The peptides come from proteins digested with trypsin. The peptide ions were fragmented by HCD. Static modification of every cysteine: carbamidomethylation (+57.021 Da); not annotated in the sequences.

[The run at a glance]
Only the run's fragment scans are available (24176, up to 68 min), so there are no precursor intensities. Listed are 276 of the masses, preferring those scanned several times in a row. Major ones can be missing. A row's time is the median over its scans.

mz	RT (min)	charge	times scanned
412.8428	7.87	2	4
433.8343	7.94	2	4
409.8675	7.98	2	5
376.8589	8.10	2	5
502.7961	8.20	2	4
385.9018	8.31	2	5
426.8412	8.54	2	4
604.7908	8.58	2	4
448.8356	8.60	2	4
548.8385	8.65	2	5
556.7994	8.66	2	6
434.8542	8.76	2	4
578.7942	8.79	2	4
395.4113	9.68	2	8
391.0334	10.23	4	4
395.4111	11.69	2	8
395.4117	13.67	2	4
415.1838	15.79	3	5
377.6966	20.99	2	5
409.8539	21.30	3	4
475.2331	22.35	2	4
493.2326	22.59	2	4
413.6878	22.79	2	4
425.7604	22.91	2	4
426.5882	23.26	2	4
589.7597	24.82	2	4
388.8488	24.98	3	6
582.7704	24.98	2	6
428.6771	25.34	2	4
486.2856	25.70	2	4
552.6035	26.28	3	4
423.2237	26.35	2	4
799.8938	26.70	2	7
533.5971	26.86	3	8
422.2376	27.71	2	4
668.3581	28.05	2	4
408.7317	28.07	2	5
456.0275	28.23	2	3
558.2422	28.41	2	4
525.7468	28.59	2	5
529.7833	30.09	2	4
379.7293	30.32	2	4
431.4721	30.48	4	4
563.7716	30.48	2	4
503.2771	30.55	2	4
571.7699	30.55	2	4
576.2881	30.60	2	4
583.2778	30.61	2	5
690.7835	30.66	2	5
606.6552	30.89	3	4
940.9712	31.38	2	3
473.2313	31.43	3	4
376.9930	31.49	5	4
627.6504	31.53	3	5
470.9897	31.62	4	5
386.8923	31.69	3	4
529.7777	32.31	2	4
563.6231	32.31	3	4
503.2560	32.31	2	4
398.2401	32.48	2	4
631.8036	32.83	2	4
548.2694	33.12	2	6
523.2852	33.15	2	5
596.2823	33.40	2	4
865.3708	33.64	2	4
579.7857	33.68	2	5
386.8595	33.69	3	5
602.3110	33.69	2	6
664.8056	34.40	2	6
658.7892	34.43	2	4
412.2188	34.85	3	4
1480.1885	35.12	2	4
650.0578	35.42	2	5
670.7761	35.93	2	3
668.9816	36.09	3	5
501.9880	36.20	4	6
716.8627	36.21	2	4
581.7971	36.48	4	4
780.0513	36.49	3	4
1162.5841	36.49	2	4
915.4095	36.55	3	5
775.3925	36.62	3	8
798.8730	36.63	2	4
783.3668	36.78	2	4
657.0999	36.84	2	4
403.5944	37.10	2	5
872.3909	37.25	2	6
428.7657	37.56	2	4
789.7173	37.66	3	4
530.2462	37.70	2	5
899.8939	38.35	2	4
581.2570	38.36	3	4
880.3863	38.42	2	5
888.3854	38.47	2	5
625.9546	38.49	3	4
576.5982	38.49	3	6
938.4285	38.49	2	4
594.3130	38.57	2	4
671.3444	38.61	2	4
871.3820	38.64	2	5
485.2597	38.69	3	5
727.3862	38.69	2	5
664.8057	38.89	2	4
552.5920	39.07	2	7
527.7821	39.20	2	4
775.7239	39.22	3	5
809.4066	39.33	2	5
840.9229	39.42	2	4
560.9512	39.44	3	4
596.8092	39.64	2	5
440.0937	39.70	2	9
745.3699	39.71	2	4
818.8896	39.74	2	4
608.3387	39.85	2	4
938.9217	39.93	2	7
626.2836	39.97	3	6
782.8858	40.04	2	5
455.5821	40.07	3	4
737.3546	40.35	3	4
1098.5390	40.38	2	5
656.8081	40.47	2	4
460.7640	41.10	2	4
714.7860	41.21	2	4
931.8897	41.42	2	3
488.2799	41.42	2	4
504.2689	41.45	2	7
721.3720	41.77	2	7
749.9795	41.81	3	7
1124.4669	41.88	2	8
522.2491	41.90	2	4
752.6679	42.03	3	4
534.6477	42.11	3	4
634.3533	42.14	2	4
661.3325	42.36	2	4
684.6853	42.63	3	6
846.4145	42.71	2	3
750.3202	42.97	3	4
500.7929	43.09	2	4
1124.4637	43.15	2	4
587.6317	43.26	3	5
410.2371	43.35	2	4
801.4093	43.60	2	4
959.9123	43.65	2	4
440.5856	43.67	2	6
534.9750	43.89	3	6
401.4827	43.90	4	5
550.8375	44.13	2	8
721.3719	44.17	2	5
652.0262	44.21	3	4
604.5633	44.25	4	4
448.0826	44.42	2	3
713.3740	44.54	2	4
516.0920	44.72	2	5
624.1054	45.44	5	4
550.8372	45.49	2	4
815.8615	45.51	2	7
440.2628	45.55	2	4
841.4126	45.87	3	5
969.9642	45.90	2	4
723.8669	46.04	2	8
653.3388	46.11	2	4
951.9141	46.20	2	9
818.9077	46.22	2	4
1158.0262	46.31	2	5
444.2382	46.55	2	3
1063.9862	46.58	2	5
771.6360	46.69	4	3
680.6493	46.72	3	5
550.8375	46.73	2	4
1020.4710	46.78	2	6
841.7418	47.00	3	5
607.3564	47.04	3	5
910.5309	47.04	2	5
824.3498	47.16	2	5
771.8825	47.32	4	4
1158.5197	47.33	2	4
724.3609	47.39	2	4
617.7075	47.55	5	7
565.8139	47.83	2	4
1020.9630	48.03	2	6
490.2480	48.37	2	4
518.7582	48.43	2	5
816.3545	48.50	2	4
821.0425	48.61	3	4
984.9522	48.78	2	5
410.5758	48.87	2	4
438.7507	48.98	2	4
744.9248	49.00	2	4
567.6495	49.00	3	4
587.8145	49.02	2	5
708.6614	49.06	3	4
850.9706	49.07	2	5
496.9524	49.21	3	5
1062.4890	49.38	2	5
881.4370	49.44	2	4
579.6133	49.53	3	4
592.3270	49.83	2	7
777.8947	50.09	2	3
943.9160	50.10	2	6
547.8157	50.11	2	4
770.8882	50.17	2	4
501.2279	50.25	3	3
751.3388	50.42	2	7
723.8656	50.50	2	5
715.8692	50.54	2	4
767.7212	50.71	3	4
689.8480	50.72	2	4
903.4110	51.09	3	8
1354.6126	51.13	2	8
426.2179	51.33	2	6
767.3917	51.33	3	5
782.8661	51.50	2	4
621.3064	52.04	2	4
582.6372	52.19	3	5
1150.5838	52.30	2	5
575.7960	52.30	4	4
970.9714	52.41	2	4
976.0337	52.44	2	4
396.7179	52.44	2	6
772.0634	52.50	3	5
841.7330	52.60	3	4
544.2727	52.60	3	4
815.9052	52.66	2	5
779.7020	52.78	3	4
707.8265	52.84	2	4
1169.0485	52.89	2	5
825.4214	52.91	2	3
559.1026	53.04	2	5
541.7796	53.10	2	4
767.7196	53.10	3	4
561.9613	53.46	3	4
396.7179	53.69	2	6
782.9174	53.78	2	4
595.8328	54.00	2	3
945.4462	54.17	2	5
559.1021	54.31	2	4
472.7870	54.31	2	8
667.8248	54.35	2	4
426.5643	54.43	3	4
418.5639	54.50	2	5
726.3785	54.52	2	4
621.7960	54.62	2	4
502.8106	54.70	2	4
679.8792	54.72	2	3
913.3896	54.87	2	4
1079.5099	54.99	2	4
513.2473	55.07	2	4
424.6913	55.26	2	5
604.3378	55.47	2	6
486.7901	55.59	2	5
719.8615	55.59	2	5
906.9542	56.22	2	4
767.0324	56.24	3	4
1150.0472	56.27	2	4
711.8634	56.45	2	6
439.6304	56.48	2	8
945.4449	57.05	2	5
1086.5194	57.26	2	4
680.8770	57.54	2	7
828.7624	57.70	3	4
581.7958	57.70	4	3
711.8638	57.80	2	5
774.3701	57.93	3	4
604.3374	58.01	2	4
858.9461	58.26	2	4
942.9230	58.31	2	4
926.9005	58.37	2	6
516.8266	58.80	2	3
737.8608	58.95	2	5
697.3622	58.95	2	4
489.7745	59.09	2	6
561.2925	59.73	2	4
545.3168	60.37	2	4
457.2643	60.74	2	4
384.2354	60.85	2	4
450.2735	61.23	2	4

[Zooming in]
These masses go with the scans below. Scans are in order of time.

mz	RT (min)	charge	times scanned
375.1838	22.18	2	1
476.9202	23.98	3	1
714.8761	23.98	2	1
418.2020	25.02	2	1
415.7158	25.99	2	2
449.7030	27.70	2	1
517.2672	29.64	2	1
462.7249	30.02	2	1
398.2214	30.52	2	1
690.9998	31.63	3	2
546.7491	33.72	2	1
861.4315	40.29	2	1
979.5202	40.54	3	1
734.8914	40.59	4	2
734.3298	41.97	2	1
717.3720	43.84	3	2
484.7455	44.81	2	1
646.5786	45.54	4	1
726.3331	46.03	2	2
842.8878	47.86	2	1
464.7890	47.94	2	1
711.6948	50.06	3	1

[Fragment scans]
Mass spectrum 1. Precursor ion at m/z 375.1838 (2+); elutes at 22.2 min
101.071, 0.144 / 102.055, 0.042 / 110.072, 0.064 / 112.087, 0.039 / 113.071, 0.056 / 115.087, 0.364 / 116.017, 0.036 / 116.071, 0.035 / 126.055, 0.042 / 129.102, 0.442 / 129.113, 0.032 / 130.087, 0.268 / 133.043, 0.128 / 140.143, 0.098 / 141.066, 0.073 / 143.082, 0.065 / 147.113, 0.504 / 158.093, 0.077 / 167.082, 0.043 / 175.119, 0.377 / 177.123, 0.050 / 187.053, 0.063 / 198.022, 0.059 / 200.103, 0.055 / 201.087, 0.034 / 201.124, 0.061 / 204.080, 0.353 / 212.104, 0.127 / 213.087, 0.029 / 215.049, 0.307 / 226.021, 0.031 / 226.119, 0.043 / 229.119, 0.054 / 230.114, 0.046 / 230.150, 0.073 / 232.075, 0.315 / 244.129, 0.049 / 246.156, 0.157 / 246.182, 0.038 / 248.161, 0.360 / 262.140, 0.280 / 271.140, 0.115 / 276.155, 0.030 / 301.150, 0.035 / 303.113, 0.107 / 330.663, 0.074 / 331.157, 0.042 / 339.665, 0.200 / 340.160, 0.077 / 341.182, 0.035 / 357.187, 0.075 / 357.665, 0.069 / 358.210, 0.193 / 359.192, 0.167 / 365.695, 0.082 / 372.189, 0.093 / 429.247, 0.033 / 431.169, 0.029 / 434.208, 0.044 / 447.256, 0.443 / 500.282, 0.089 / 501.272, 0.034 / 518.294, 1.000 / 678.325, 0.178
Assignments:
y1 +K: 147.11
y2 +T: 248.16
y4 +AQ: 447.26
y5 +A: 518.29
y6 +C: 678.33
y6^2+: 339.67
b2 +AC: 232.08
b3 +A: 303.11
y1-H2O: 129.10
y1-NH3: 130.09
y2-H2O: 230.15
y3-H2O: 358.21
y3-NH3: 359.19
y4-H2O: 429.25
y5-H2O: 500.28
y5-NH3: 501.27
y6-H2O^2+: 330.66
a2: 204.08
int AA-CO: 115.09
int AA: 143.08
int AQ: 200.10
int QT-H2O: 212.10
int QT: 230.11
int AAQ: 271.14
int AQT: 301.15
int AAQT: 372.19
int CAAQ: 431.17
Imm-Q: 101.07
Imm-C(cam): 133.04
ID: ACAAQTK
Conf.: very high, 98%
Could also be: none found

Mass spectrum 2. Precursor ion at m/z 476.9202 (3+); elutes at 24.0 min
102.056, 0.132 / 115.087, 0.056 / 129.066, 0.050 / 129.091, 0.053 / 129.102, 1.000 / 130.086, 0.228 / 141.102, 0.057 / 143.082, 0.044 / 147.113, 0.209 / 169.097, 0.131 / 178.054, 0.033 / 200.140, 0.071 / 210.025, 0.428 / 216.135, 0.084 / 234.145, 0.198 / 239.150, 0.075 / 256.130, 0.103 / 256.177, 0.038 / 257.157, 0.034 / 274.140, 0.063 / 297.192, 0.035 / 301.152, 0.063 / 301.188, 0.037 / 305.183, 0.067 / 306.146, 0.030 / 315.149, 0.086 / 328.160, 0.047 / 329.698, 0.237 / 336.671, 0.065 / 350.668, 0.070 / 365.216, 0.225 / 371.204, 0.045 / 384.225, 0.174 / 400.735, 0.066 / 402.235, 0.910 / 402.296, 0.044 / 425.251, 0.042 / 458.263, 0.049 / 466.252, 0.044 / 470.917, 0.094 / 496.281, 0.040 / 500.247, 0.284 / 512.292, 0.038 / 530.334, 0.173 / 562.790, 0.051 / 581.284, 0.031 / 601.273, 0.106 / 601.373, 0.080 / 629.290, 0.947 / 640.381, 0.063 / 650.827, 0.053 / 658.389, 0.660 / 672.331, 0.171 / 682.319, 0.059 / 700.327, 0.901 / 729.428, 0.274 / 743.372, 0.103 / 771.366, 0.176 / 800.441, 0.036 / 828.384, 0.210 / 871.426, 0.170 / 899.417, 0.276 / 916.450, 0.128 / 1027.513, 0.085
Assignments:
y1 +K: 147.11
y2 +S: 234.15
y3 +A: 305.18
y4 +P: 402.24
y5 +K: 530.33
y6 +A: 601.37
y6^2+: 301.19
y7 +G: 658.39
y7^2+: 329.70
y8 +A: 729.43
y8^2+: 365.22
y9^2+ +A: 400.74
b2 +VR: 256.18
b3 +D: 371.20
b4 +E: 500.25
b5 +E: 629.29
b5^2+: 315.15
b6 +A: 700.33
b6^2+: 350.67
b7 +A: 771.37
b8 +G: 828.38
b9 +A: 899.42
b10 +K: 1027.51
b11^2+ +P: 562.79
y1-H2O: 129.10
y1-NH3: 130.09
y2-H2O: 216.14
y4-H2O: 384.23
y5-NH3^2+: 257.16
y7-H2O: 640.38
b2-NH3: 239.15
b5-H2O^2+: 306.15
b6-H2O: 682.32
a6: 672.33
a7: 743.37
a9: 871.43
p-H2O^3+: 470.92
int AA-CO: 115.09
int AG: 129.07
int PA-CO: 141.10
int AA: 143.08
int PA: 169.10
int AK: 200.14
int PAS: 256.13
int AKP: 297.19
Imm-E: 102.06
ID: VRDEEAAGAKPASK
Conf.: very high, 99%
Could also be: none found

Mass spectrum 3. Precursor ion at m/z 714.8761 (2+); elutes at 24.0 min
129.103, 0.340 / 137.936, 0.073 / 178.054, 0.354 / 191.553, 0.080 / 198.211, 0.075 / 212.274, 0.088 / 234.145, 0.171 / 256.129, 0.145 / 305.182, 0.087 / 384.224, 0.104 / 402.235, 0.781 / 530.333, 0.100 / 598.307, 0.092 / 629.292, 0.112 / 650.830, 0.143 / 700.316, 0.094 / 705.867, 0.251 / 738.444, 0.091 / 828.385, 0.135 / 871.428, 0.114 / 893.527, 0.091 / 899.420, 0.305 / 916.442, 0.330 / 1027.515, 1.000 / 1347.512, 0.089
Same neutral mass as scan 2, in a different charge state and at about the same time. The peaks in common include that scan's b5, b8, b9, b10, y2, y3, y4 and y5.
Assignments:
y2 +SK: 234.15
y3 +A: 305.18
y4 +P: 402.24
y5 +K: 530.33
b5: 629.29
b8 +AAG: 828.39
b9 +A: 899.42
b10 +K: 1027.52
b12^2+ +PA: 598.31
y1-H2O: 129.10
y4-H2O: 384.22
a9: 871.43
p-H2O^2+: 705.87
int PAS: 256.13
ID: VRDEEAAGAKPASK
Conf.: very high, 99%
Could also be: none found

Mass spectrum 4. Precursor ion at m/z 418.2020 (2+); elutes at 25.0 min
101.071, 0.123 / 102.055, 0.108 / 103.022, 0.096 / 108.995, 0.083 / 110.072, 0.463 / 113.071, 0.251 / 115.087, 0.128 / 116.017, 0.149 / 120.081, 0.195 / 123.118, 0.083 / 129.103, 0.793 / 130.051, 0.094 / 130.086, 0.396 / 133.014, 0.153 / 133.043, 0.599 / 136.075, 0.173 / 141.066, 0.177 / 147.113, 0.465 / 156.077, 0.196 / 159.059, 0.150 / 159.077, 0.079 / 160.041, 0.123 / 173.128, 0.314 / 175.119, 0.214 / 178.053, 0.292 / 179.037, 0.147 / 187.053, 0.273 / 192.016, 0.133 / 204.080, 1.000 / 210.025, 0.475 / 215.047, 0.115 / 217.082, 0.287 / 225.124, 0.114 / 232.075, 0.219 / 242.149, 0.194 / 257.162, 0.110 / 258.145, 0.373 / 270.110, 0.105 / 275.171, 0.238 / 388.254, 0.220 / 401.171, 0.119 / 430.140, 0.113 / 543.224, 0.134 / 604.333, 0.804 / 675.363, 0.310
Assignments:
y1 +K: 147.11
y2 +Q: 275.17
y3 +L: 388.25
y5 +SE: 604.33
y6 +A: 675.36
b2 +CA: 232.08
y1-H2O: 129.10
y1-NH3: 130.09
y2-H2O: 257.16
y2-NH3: 258.15
b4-H2O: 430.14
b5-H2O: 543.22
a1: 133.04
a2: 204.08
int AS-H2O: 141.07
int AS: 159.08
int SE: 217.08
int LQ: 242.15
Imm-Q: 101.07
Imm-E: 102.06
ID: CASELQK
Conf.: very high, 98%
Could also be: none found

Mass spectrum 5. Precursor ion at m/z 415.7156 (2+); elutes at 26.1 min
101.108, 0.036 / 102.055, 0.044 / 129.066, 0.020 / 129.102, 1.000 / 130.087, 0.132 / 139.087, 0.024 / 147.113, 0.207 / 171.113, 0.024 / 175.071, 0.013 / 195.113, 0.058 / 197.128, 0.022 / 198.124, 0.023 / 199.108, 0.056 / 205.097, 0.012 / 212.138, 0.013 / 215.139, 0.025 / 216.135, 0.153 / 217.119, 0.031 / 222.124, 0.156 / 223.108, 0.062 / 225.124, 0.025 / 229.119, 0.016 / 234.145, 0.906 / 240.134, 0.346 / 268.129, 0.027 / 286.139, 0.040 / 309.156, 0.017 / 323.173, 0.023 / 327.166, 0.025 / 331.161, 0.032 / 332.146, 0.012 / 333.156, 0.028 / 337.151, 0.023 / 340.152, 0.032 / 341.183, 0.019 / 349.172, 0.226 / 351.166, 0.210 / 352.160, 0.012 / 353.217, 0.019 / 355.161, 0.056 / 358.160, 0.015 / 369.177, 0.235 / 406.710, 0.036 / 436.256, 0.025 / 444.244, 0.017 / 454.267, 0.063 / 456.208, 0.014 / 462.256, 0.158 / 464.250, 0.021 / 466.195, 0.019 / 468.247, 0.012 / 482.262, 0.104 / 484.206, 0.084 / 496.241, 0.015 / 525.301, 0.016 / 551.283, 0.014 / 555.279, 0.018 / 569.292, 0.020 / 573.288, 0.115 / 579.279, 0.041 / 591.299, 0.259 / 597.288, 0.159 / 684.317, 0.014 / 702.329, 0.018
Assignments:
y1 +K: 147.11
y2 +S: 234.15
y3 +D: 349.17
y4 +L: 462.26
y5 +E: 591.30
b2 +[-17.0265]-QK: 240.13
b3 +E: 369.18
b4 +L: 482.26
b5 +D: 597.29
b6 +S: 684.32
y1-H2O: 129.10
y1-NH3: 130.09
y2-H2O: 216.14
y2-NH3: 217.12
y3-H2O: 331.16
y3-NH3: 332.15
y4-H2O: 444.24
y5-H2O: 573.29
b2-H2O: 222.12
b2-NH3: 223.11
b3-H2O: 351.17
b4-H2O: 464.25
b5-H2O: 579.28
a2: 212.14
a3: 341.18
a4: 454.27
a5: 569.29
p-H2O^2+: 406.71
int LD: 229.12
int ELD-H2O: 340.15
int ELD: 358.16
Imm-K: 101.11
Imm-E: 102.06
ID: [-17.0265]-QKELDSK
Conf.: very high, 99%
Could also be: none found

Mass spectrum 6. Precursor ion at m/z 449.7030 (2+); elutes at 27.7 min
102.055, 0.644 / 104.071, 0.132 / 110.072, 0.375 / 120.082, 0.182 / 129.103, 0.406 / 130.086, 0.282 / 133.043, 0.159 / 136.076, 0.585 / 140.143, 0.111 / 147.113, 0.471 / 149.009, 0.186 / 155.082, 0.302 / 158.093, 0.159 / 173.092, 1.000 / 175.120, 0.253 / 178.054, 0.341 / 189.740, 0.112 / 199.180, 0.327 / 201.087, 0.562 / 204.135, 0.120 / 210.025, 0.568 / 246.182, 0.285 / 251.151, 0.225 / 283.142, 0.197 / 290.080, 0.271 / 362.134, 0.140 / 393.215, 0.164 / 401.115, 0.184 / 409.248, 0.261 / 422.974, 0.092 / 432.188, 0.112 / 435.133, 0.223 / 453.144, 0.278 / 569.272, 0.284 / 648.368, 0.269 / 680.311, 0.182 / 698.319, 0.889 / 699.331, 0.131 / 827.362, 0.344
Assignments:
y1 +K: 147.11
y2 +V: 246.18
y3 +Y: 409.25
y4 +C: 569.27
y5 +E: 698.32
y6 +E: 827.36
b2 +AE: 201.09
y1-H2O: 129.10
y1-NH3: 130.09
y5-H2O: 680.31
a2: 173.09
int EC: 290.08
int ECY-H2O: 435.13
int ECY: 453.14
Imm-E: 102.06
Imm-C(cam): 133.04
Imm-Y: 136.08
ID: AEECYVK
Conf.: very high, 98%
Could also be: none found

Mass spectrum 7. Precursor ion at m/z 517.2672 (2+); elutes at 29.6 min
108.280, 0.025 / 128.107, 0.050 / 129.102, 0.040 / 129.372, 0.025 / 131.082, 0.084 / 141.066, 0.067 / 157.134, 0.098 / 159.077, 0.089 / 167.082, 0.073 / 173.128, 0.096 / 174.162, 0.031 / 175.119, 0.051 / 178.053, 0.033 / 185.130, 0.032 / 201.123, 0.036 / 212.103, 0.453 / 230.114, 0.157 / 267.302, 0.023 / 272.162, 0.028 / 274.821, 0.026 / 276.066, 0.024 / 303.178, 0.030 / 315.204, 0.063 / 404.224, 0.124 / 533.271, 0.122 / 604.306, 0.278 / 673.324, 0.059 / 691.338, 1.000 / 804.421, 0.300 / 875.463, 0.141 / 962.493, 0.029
Assignments:
y1 +R: 175.12
y3 +GA: 303.18
y4 +T: 404.22
y5 +E: 533.27
y6 +A: 604.31
y7 +S: 691.34
y8 +L: 804.42
y9 +A: 875.46
y10 +S: 962.49
b2 +AS: 159.08
b3 +A: 230.11
y7-H2O: 673.32
b2-H2O: 141.07
b3-H2O: 212.10
a2: 131.08
int AL-CO: 157.13
int LS-CO: 173.13
int AL: 185.13
int LS: 201.12
int SAL: 272.16
ID: ASALSAETGAR
Conf.: very high, 99%
Could also be: none found

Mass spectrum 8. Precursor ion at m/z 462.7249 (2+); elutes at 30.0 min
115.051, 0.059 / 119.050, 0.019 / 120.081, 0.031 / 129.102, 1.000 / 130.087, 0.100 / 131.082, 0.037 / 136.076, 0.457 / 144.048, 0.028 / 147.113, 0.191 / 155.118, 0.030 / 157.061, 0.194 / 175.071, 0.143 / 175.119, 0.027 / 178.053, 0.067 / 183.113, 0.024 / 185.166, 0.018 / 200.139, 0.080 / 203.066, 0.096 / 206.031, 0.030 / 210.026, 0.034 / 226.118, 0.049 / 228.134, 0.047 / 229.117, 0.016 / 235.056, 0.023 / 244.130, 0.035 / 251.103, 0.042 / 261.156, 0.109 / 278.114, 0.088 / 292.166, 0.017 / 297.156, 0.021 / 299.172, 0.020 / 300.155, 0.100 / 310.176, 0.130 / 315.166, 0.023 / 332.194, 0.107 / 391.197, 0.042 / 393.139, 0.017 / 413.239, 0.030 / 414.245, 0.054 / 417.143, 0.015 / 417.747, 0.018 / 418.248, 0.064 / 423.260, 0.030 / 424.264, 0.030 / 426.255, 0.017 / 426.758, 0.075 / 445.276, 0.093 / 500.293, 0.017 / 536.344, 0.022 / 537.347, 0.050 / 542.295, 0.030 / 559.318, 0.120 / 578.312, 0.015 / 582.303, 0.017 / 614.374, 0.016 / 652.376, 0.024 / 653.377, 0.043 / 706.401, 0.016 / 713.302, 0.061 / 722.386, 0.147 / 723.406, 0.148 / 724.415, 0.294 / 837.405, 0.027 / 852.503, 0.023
Assignments:
y1 +K: 147.11
y2 +N: 261.16
y3 +A: 332.19
y4 +L: 445.28
y5 +N: 559.32
y6 +Y: 722.39
y7 +D: 837.41
b2 +SD: 203.07
y1-H2O: 129.10
y1-NH3: 130.09
y2-NH3: 244.13
y3-NH3: 315.17
y5-NH3: 542.30
a2: 175.07
int NLA: 299.17
int YNL: 391.20
int DYN: 393.14
Imm-Y: 136.08
ID: SDYNLANK
Conf.: very high, 99%
Could also be: none found

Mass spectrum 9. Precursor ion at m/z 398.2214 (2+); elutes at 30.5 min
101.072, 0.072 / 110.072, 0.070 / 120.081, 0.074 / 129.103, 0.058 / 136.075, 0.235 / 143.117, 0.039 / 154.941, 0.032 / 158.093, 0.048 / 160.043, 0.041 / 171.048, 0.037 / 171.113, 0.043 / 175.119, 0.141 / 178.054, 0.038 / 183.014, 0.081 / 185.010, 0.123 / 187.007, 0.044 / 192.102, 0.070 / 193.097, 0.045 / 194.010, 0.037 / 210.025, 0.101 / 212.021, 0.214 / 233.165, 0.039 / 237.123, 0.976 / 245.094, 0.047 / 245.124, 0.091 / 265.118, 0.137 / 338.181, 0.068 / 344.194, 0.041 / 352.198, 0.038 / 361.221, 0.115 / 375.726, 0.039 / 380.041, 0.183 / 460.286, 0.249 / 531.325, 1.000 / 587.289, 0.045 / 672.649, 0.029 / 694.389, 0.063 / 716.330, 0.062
Assignments:
y1 +R: 175.12
y3 +VS: 361.22
y4 +V: 460.29
y5 +A: 531.33
y6 +Y: 694.39
b2 +TY: 265.12
y1-NH3: 158.09
y2-NH3: 245.12
y3-NH3: 344.19
a2: 237.12
int AV-CO: 143.12
int AV: 171.11
Imm-Y: 136.08
ID: TYAVVSR
Conf.: very high, 99%
Could also be: none found

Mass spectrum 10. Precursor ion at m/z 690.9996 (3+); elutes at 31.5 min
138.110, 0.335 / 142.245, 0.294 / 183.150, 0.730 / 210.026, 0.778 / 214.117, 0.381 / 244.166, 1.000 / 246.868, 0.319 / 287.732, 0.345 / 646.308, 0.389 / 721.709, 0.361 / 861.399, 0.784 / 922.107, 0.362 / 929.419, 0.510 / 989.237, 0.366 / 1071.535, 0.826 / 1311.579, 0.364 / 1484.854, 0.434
Assignments:
y2 +PK: 244.17
y6: 646.31
y8 +TN: 861.40
y10 +PL: 1071.54
b2 +VN: 214.12
b8: 929.42
ID: VNEEEKEAAPLTNGESEPK
Conf.: high, 90%
Could also be: none found

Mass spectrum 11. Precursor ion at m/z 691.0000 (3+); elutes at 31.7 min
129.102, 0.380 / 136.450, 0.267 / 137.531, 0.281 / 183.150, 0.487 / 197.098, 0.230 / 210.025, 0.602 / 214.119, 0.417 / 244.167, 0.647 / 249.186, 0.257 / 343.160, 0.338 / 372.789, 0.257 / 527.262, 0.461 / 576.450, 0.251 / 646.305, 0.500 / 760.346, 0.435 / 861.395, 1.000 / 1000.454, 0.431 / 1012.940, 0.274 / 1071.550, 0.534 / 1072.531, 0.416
Same precursor as scan 10 and at about the same time. Shared peaks include that scan's b2, y2, y6, y8 and y10.
Assignments:
y2 +PK: 244.17
y6: 646.31
y7 +N: 760.35
y8 +T: 861.40
y10 +PL: 1071.55
b2 +VN: 214.12
b3 +E: 343.16
b9: 1000.45
y1-H2O: 129.10
y10-H2O^2+: 527.26
ID: VNEEEKEAAPLTNGESEPK
Conf.: high, 90%
Could also be: none found

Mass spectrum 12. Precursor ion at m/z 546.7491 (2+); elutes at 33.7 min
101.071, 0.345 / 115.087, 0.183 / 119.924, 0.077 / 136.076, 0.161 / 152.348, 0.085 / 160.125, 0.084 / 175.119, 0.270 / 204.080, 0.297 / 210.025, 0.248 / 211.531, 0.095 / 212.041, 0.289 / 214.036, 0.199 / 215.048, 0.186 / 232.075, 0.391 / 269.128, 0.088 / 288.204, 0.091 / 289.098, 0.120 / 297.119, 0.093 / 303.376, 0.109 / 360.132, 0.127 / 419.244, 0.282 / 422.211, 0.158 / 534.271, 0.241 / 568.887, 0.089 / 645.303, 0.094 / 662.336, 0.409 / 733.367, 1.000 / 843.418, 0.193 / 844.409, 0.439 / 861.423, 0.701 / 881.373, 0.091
Assignments:
y1 +R: 175.12
y2 +L: 288.20
y3 +M: 419.24
y4 +D: 534.27
y5 +Q: 662.34
y6 +A: 733.37
y7 +Q: 861.42
b2 +AC: 232.08
b3 +Q: 360.13
y5-NH3: 645.30
y7-H2O: 843.42
y7-NH3: 844.41
y7-H2O^2+: 422.21
a2: 204.08
int CQ: 289.10
Imm-Q: 101.07
ID: ACQAQDMLR
Conf.: very high, 99%
Could also be: none found

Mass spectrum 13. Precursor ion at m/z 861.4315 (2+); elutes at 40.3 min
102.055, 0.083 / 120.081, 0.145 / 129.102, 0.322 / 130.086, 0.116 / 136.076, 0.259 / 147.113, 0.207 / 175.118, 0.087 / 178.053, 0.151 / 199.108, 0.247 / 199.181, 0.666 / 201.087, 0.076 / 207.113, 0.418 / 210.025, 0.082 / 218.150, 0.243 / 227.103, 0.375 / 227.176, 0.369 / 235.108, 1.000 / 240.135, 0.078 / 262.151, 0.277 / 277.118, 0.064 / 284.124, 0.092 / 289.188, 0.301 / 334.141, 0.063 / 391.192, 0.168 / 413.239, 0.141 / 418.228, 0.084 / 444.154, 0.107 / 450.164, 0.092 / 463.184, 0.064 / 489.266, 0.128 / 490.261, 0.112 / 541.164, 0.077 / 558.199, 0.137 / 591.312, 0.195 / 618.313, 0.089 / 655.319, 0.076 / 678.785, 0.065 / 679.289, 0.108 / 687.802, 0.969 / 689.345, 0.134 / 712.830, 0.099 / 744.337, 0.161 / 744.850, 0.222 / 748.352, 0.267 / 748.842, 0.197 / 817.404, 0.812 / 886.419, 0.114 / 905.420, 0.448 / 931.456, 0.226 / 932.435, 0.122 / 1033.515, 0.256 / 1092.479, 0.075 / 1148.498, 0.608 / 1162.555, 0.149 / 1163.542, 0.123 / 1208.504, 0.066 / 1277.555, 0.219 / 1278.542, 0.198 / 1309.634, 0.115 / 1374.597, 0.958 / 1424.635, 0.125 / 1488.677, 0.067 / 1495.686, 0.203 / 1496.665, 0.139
Assignments:
y1 +K: 147.11
y2 +A: 218.15
y3 +A: 289.19
y4 +E: 418.23
y5 +A: 489.27
y6 +E: 618.31
y9 +SEA: 905.42
y11 +EK: 1162.56
y12 +F: 1309.63
y12^2+: 655.32
y13 +D: 1424.64
y13^2+: 712.83
y14 +A: 1495.69
y14^2+: 748.35
b2 +LI: 227.18
b4 +AD: 413.24
b6 +FE: 689.35
b9 +KSE: 1033.52
y1-H2O: 129.10
y1-NH3: 130.09
b14-NH3^2+: 744.34
a2: 199.18
int ADF: 334.14
int ADFE: 463.18
Imm-E: 102.06
Imm-F: 120.08
ID: LIADFEKSEAEAEAAK
Conf.: very high, 99%
Could also be: none found
Probably mixed in: YALPEGCNPETVESR, charge 2, m/z 861.39; its peaks: y1 175.12, b2 235.11, y2 262.15, y3 391.19, y4 490.26, y5 591.31, y7 817.40, y10 1148.50, y12 1374.60

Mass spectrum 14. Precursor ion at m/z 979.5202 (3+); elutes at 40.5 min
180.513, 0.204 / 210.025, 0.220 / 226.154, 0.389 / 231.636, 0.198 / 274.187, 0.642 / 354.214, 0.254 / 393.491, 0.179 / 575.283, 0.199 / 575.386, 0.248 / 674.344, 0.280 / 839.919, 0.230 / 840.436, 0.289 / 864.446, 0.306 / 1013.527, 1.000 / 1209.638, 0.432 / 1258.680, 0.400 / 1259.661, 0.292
Assignments:
y2 +VR: 274.19
y6: 674.34
y9 +PLE: 1013.53
y11 +PV: 1209.64
b2 +KP: 226.15
b3 +Q: 354.21
b11: 1258.68
b15^2+: 864.45
ID: KPQPDHILVTEPKDEPVPLEPTSDVR
Conf.: high, 90%
Could also be: none found

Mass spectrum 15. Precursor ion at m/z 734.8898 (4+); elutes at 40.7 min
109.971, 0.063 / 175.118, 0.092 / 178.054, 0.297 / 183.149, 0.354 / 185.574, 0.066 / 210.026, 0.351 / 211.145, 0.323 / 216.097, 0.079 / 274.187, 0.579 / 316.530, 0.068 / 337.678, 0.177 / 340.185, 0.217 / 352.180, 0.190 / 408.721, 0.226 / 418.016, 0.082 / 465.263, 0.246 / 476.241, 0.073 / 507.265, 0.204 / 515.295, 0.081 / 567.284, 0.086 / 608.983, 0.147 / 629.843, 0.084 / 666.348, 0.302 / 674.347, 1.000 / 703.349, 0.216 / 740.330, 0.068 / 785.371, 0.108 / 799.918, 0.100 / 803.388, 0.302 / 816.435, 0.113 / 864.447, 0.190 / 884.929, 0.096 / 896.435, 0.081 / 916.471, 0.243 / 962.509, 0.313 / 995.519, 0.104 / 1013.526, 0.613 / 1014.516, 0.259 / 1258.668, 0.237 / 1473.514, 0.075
Same neutral mass as scan 14, in a different charge state and at about the same time. Shared peaks include scan 14's b11, b15^2+, y2, y6 and y9.
Assignments:
y1 +R: 175.12
y2 +V: 274.19
y4 +SD: 476.24
y6 +PT: 674.35
y6^2+: 337.68
y7 +E: 803.39
y8 +L: 916.47
y9 +P: 1013.53
y9^2+: 507.27
b6: 703.35
b6^2+: 352.18
b7 +I: 816.44
b7^2+: 408.72
b8^2+ +L: 465.26
b11 +VTE: 1258.67
b11^2+: 629.84
b14^2+ +PKD: 799.92
b15^2+ +E: 864.45
b16^3+ +P: 608.98
b17^2+ +V: 962.51
y7-H2O: 785.37
y9-H2O: 995.52
int PL-CO: 183.15
int PL: 211.15
int PLE: 340.19
int PKDEPV: 666.35
ID: KPQPDHILVTEPKDEPVPLEPTSDVR
Conf.: very high, 99%
Could also be: none found

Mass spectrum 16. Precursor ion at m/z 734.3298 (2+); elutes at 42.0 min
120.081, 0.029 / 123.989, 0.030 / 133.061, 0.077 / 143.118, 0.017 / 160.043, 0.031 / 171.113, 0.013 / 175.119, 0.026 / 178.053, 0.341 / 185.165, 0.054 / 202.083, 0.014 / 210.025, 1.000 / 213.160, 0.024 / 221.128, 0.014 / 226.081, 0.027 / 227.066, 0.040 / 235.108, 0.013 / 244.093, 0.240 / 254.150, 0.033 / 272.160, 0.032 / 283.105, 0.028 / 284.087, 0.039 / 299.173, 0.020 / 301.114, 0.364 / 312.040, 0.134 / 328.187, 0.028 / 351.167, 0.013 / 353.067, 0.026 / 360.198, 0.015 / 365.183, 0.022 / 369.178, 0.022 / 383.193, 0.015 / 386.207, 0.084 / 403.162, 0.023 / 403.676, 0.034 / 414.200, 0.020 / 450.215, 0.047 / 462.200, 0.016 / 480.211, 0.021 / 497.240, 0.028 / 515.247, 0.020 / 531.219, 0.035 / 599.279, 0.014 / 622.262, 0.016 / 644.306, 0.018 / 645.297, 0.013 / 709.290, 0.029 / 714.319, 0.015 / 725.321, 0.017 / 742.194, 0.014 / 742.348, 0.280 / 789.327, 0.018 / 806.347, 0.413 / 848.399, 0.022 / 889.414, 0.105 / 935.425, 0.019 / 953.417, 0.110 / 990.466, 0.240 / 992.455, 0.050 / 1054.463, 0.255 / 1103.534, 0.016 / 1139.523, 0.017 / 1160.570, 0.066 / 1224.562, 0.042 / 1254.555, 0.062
Assignments:
y1 +R: 175.12
y3 +M[+15.9949]Q: 450.22
y5 +GD: 622.26
y6 +S: 709.29
y7 +P: 806.35
y7^2+: 403.68
y8 +F: 953.42
y9 +T: 1054.46
y11 +GI: 1224.56
b2 +DQ: 244.09
b3 +G: 301.11
b4 +I: 414.20
b5 +T: 515.25
y6-CH4SO: 645.30
y7-NH3: 789.33
y8-CH4SO: 889.41
y9-CH4SO: 990.47
y11-CH4SO: 1160.57
b2-H2O: 226.08
b2-NH3: 227.07
b3-H2O: 283.11
b3-NH3: 284.09
b5-H2O: 497.24
b6-H2O: 644.31
b7-NH3: 742.35
p-H2O^2+: 725.32
int GI-CO: 143.12
int GI: 171.11
int GIT-H2O: 254.15
int GIT: 272.16
int QGI: 299.17
Imm-F: 120.08
ID: DQGITFPSGDM[+15.9949]QR
Conf.: very high, 99%
Could also be: none found

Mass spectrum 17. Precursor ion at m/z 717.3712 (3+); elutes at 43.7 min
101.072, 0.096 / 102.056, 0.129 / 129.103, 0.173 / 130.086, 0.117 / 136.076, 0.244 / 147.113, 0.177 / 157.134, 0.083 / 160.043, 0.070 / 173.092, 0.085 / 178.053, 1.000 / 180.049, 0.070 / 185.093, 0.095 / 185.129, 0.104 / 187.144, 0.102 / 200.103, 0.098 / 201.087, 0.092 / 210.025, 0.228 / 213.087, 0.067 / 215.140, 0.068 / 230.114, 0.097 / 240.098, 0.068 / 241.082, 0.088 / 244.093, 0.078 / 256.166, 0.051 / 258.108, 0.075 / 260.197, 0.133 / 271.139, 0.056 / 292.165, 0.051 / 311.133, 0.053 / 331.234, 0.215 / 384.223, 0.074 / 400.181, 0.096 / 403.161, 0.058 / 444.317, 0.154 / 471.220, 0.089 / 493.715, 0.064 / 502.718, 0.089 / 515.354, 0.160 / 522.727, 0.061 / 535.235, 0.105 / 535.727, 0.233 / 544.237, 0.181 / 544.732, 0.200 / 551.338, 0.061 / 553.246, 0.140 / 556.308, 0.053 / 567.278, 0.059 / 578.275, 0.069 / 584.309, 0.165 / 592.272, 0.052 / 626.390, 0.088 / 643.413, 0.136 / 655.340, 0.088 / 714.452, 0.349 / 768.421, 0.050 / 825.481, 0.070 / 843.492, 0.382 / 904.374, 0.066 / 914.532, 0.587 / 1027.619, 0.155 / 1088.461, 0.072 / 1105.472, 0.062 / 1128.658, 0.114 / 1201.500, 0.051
Assignments:
y1 +K: 147.11
y2 +I: 260.20
y3 +A: 331.23
y4 +L: 444.32
y5 +A: 515.35
y6 +Q: 643.41
y7 +A: 714.45
y8 +E: 843.49
y9 +A: 914.53
y10 +L: 1027.62
y11 +T: 1128.66
b2 +QE: 258.11
y1-H2O: 129.10
y1-NH3: 130.09
y6-NH3: 626.39
y8-H2O: 825.48
b2-H2O: 240.10
b2-NH3: 241.08
b3-H2O: 403.16
b7-NH3: 904.37
b8-H2O^2+: 502.72
b9-H2O: 1105.47
b9-H2O^2+: 553.25
a1: 101.07
a2: 230.11
int LA-CO: 157.13
int AE-CO: 173.09
int LA: 185.13
int TL-CO: 187.14
int AQ: 200.10
int AE: 201.09
int TL: 215.14
int EN: 244.09
int ALA: 256.17
int AQA: 271.14
int YK: 292.17
int AQAL: 384.22
int AEAQ: 400.18
Imm-E: 102.06
Imm-Y: 136.08
ID: QEYKENETTLAEAQALAIK
Conf.: very high, 99%
Could also be: none found

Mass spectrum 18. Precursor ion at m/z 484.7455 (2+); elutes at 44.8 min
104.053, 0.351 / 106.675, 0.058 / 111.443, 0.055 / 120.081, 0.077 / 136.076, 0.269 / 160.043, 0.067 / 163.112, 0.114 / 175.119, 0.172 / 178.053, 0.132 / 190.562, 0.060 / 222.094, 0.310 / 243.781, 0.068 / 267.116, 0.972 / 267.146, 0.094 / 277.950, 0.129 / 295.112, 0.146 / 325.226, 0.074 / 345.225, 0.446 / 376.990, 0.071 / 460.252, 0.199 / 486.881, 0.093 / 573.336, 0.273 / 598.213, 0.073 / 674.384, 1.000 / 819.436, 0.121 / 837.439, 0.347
Assignments:
y1 +R: 175.12
y3 +GL: 345.23
y4 +D: 460.25
y5 +L: 573.34
y6 +T: 674.38
b2 +MY: 295.11
y7-H2O: 819.44
a2: 267.12
Imm-M: 104.05
Imm-Y: 136.08
ID: MYTLDGLR
Conf.: very high, 99%
Could also be: none found

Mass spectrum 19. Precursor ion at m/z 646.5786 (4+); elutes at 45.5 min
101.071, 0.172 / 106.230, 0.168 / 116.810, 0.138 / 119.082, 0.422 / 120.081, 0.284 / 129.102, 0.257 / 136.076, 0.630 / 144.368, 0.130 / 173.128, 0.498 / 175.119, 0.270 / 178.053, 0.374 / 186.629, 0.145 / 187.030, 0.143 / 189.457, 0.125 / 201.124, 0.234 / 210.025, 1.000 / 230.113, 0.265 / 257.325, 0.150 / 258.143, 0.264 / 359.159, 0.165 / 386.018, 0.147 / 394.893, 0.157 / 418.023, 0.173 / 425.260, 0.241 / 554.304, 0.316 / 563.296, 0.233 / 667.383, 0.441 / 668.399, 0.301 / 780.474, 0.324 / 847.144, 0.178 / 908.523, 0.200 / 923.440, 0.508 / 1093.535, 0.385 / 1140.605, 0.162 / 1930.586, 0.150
Assignments:
y1 +R: 175.12
y3 +LH: 425.26
y4 +E: 554.30
y5 +L: 667.38
y6 +L: 780.47
y7 +Q: 908.52
b2 +TQ: 230.11
b3 +E: 359.16
Imm-Q: 101.07
Imm-Y: 136.08
ID: TQELGHPM[+15.9949]ATTVYTEQLLELHR
Conf.: high, 90%
Could also be: none found

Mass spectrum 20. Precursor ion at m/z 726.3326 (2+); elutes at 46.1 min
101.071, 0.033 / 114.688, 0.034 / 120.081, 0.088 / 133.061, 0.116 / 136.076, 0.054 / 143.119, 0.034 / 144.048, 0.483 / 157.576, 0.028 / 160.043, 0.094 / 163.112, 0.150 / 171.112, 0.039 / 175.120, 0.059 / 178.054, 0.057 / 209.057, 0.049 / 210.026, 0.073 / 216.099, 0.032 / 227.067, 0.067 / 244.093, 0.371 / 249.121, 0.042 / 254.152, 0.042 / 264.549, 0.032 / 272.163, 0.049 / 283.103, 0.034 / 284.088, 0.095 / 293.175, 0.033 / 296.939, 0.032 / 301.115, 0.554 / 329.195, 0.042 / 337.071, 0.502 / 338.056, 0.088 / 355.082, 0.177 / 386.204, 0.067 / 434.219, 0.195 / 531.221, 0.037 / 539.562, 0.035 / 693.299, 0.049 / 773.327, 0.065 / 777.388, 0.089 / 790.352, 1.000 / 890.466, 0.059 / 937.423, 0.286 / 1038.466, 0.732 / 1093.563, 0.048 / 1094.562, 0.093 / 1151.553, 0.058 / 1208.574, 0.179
Against scan 16, the neutral mass is about 15.99 Da lighter. The peaks in common include that scan's b2, b3 and y1. Moved by the same mass: that scan's y3 to 434.22, y6 to 693.30, y7 to 790.35, y8 to 937.42, y9 to 1038.47.
Assignments:
y1 +R: 175.12
y3 +MQ: 434.22
y6 +SGD: 693.30
y7 +P: 790.35
y8 +F: 937.42
y9 +T: 1038.47
y10 +I: 1151.55
y11 +G: 1208.57
b2 +DQ: 244.09
b3 +G: 301.12
y7-NH3: 773.33
b2-NH3: 227.07
b3-H2O: 283.10
b3-NH3: 284.09
a2: 216.10
int GI-CO: 143.12
int GI: 171.11
int TF: 249.12
int GIT-H2O: 254.15
int GIT: 272.16
Imm-Q: 101.07
Imm-F: 120.08
ID: DQGITFPSGDMQR
Conf.: very high, 99%
Could also be: none found

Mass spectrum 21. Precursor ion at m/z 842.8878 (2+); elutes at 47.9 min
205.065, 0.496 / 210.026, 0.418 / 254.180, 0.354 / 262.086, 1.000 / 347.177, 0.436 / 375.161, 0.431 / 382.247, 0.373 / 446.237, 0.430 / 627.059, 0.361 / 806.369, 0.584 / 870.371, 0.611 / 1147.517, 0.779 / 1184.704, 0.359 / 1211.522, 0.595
Assignments:
y7: 870.37
y10 +NNI: 1211.52
b2 +GM[+15.9949]: 205.07
b3 +G: 262.09
y3-H2O: 347.18
y7-CH4SO: 806.37
ID: GM[+15.9949]GLVNNIFNDEAM[+15.9949]K
Conf.: high, 90%
Could also be: none found

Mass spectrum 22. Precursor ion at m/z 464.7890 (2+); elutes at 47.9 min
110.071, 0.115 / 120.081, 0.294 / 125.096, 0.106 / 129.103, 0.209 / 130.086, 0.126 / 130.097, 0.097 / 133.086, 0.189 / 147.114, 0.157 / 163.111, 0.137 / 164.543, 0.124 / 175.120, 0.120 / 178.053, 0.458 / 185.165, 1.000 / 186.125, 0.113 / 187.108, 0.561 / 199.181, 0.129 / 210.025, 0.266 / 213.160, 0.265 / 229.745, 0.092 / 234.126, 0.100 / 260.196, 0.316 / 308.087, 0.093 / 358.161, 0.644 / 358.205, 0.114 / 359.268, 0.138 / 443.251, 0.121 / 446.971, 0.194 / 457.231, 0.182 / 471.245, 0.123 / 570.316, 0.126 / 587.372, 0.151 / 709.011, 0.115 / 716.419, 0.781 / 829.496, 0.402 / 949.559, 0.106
Assignments:
y1 +K: 147.11
y2 +L: 260.20
y3 +V: 359.27
y5 +DL: 587.37
y6 +E: 716.42
y7 +L: 829.50
b2 +VL: 213.16
b4 +ED: 457.23
b5 +L: 570.32
y1-H2O: 129.10
y1-NH3: 130.09
a2: 185.17
int LED: 358.16
int LEDL: 471.25
ID: VLEDLVLK
Conf.: very high, 99%
Could also be: none found

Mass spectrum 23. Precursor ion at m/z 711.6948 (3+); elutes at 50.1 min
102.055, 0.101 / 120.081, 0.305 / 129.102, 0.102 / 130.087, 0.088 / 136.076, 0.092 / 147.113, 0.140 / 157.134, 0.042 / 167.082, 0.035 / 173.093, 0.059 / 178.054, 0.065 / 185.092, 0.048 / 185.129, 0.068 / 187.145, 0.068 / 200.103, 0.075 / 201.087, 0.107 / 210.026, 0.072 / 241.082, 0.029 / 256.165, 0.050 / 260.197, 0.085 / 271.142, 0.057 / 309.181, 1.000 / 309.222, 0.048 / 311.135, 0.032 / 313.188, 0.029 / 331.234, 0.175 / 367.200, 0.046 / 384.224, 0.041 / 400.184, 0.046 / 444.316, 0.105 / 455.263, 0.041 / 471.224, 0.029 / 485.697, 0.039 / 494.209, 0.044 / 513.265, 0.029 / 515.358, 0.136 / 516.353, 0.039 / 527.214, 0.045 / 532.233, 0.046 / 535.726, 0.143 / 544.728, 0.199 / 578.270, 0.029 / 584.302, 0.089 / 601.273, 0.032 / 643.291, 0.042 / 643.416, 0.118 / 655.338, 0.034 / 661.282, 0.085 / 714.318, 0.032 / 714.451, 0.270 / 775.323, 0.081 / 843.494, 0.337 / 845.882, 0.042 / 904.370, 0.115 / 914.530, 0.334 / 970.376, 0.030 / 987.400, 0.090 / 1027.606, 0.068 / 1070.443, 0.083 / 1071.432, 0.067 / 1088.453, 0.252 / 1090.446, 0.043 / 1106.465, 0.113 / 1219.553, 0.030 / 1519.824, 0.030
Compared with scan 17, this peptide measures about 17.03 Da lighter. Shared peaks include that scan's y3, y4, y5, y6, y7, y8, y9 and y10. Moved by the same mass: that scan's b2 to 241.08.
Assignments:
y1 +K: 147.11
y2 +I: 260.20
y3 +A: 331.23
y4 +L: 444.32
y5 +A: 515.36
y6 +Q: 643.42
y7 +A: 714.45
y8 +E: 843.49
y9 +A: 914.53
y10 +L: 1027.61
b2 +[-17.0265]-QE: 241.08
b5 +YKE: 661.28
b6 +N: 775.32
b7 +E: 904.37
b9 +TT: 1106.47
b10 +L: 1219.55
y1-H2O: 129.10
y1-NH3: 130.09
b8-H2O: 987.40
b8-H2O^2+: 494.21
b9-H2O: 1088.45
b9-H2O^2+: 544.73
b10-H2O^2+: 601.27
int LA-CO: 157.13
int AE-CO: 173.09
int LA: 185.13
int AQ: 200.10
int AE: 201.09
int ALA: 256.17
int AQA: 271.14
int QAL: 313.19
int AQAL: 384.22
int AEAQ: 400.18
Imm-E: 102.06
Imm-Y: 136.08
ID: [-17.0265]-QEYKENETTLAEAQALAIK
Conf.: very high, 99%
Could also be: none found

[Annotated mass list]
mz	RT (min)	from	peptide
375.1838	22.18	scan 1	ACAAQTK
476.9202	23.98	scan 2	VRDEEAAGAKPASK
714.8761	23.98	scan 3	VRDEEAAGAKPASK
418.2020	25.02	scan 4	CASELQK
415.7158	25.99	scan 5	[-17.0265]-QKELDSK
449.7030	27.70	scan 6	AEECYVK
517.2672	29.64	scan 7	ASALSAETGAR
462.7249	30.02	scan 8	SDYNLANK
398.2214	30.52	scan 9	TYAVVSR
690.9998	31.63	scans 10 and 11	VNEEEKEAAPLTNGESEPK
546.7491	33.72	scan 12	ACQAQDMLR
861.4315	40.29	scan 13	LIADFEKSEAEAEAAK
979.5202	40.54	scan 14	KPQPDHILVTEPKDEPVPLEPTSDVR
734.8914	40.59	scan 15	KPQPDHILVTEPKDEPVPLEPTSDVR
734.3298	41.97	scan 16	DQGITFPSGDM[+15.9949]QR
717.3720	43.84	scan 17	QEYKENETTLAEAQALAIK
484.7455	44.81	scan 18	MYTLDGLR
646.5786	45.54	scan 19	TQELGHPM[+15.9949]ATTVYTEQLLELHR
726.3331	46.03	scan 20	DQGITFPSGDMQR
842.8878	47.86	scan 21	GM[+15.9949]GLVNNIFNDEAM[+15.9949]K
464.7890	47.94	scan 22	VLEDLVLK
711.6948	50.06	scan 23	[-17.0265]-QEYKENETTLAEAQALAIK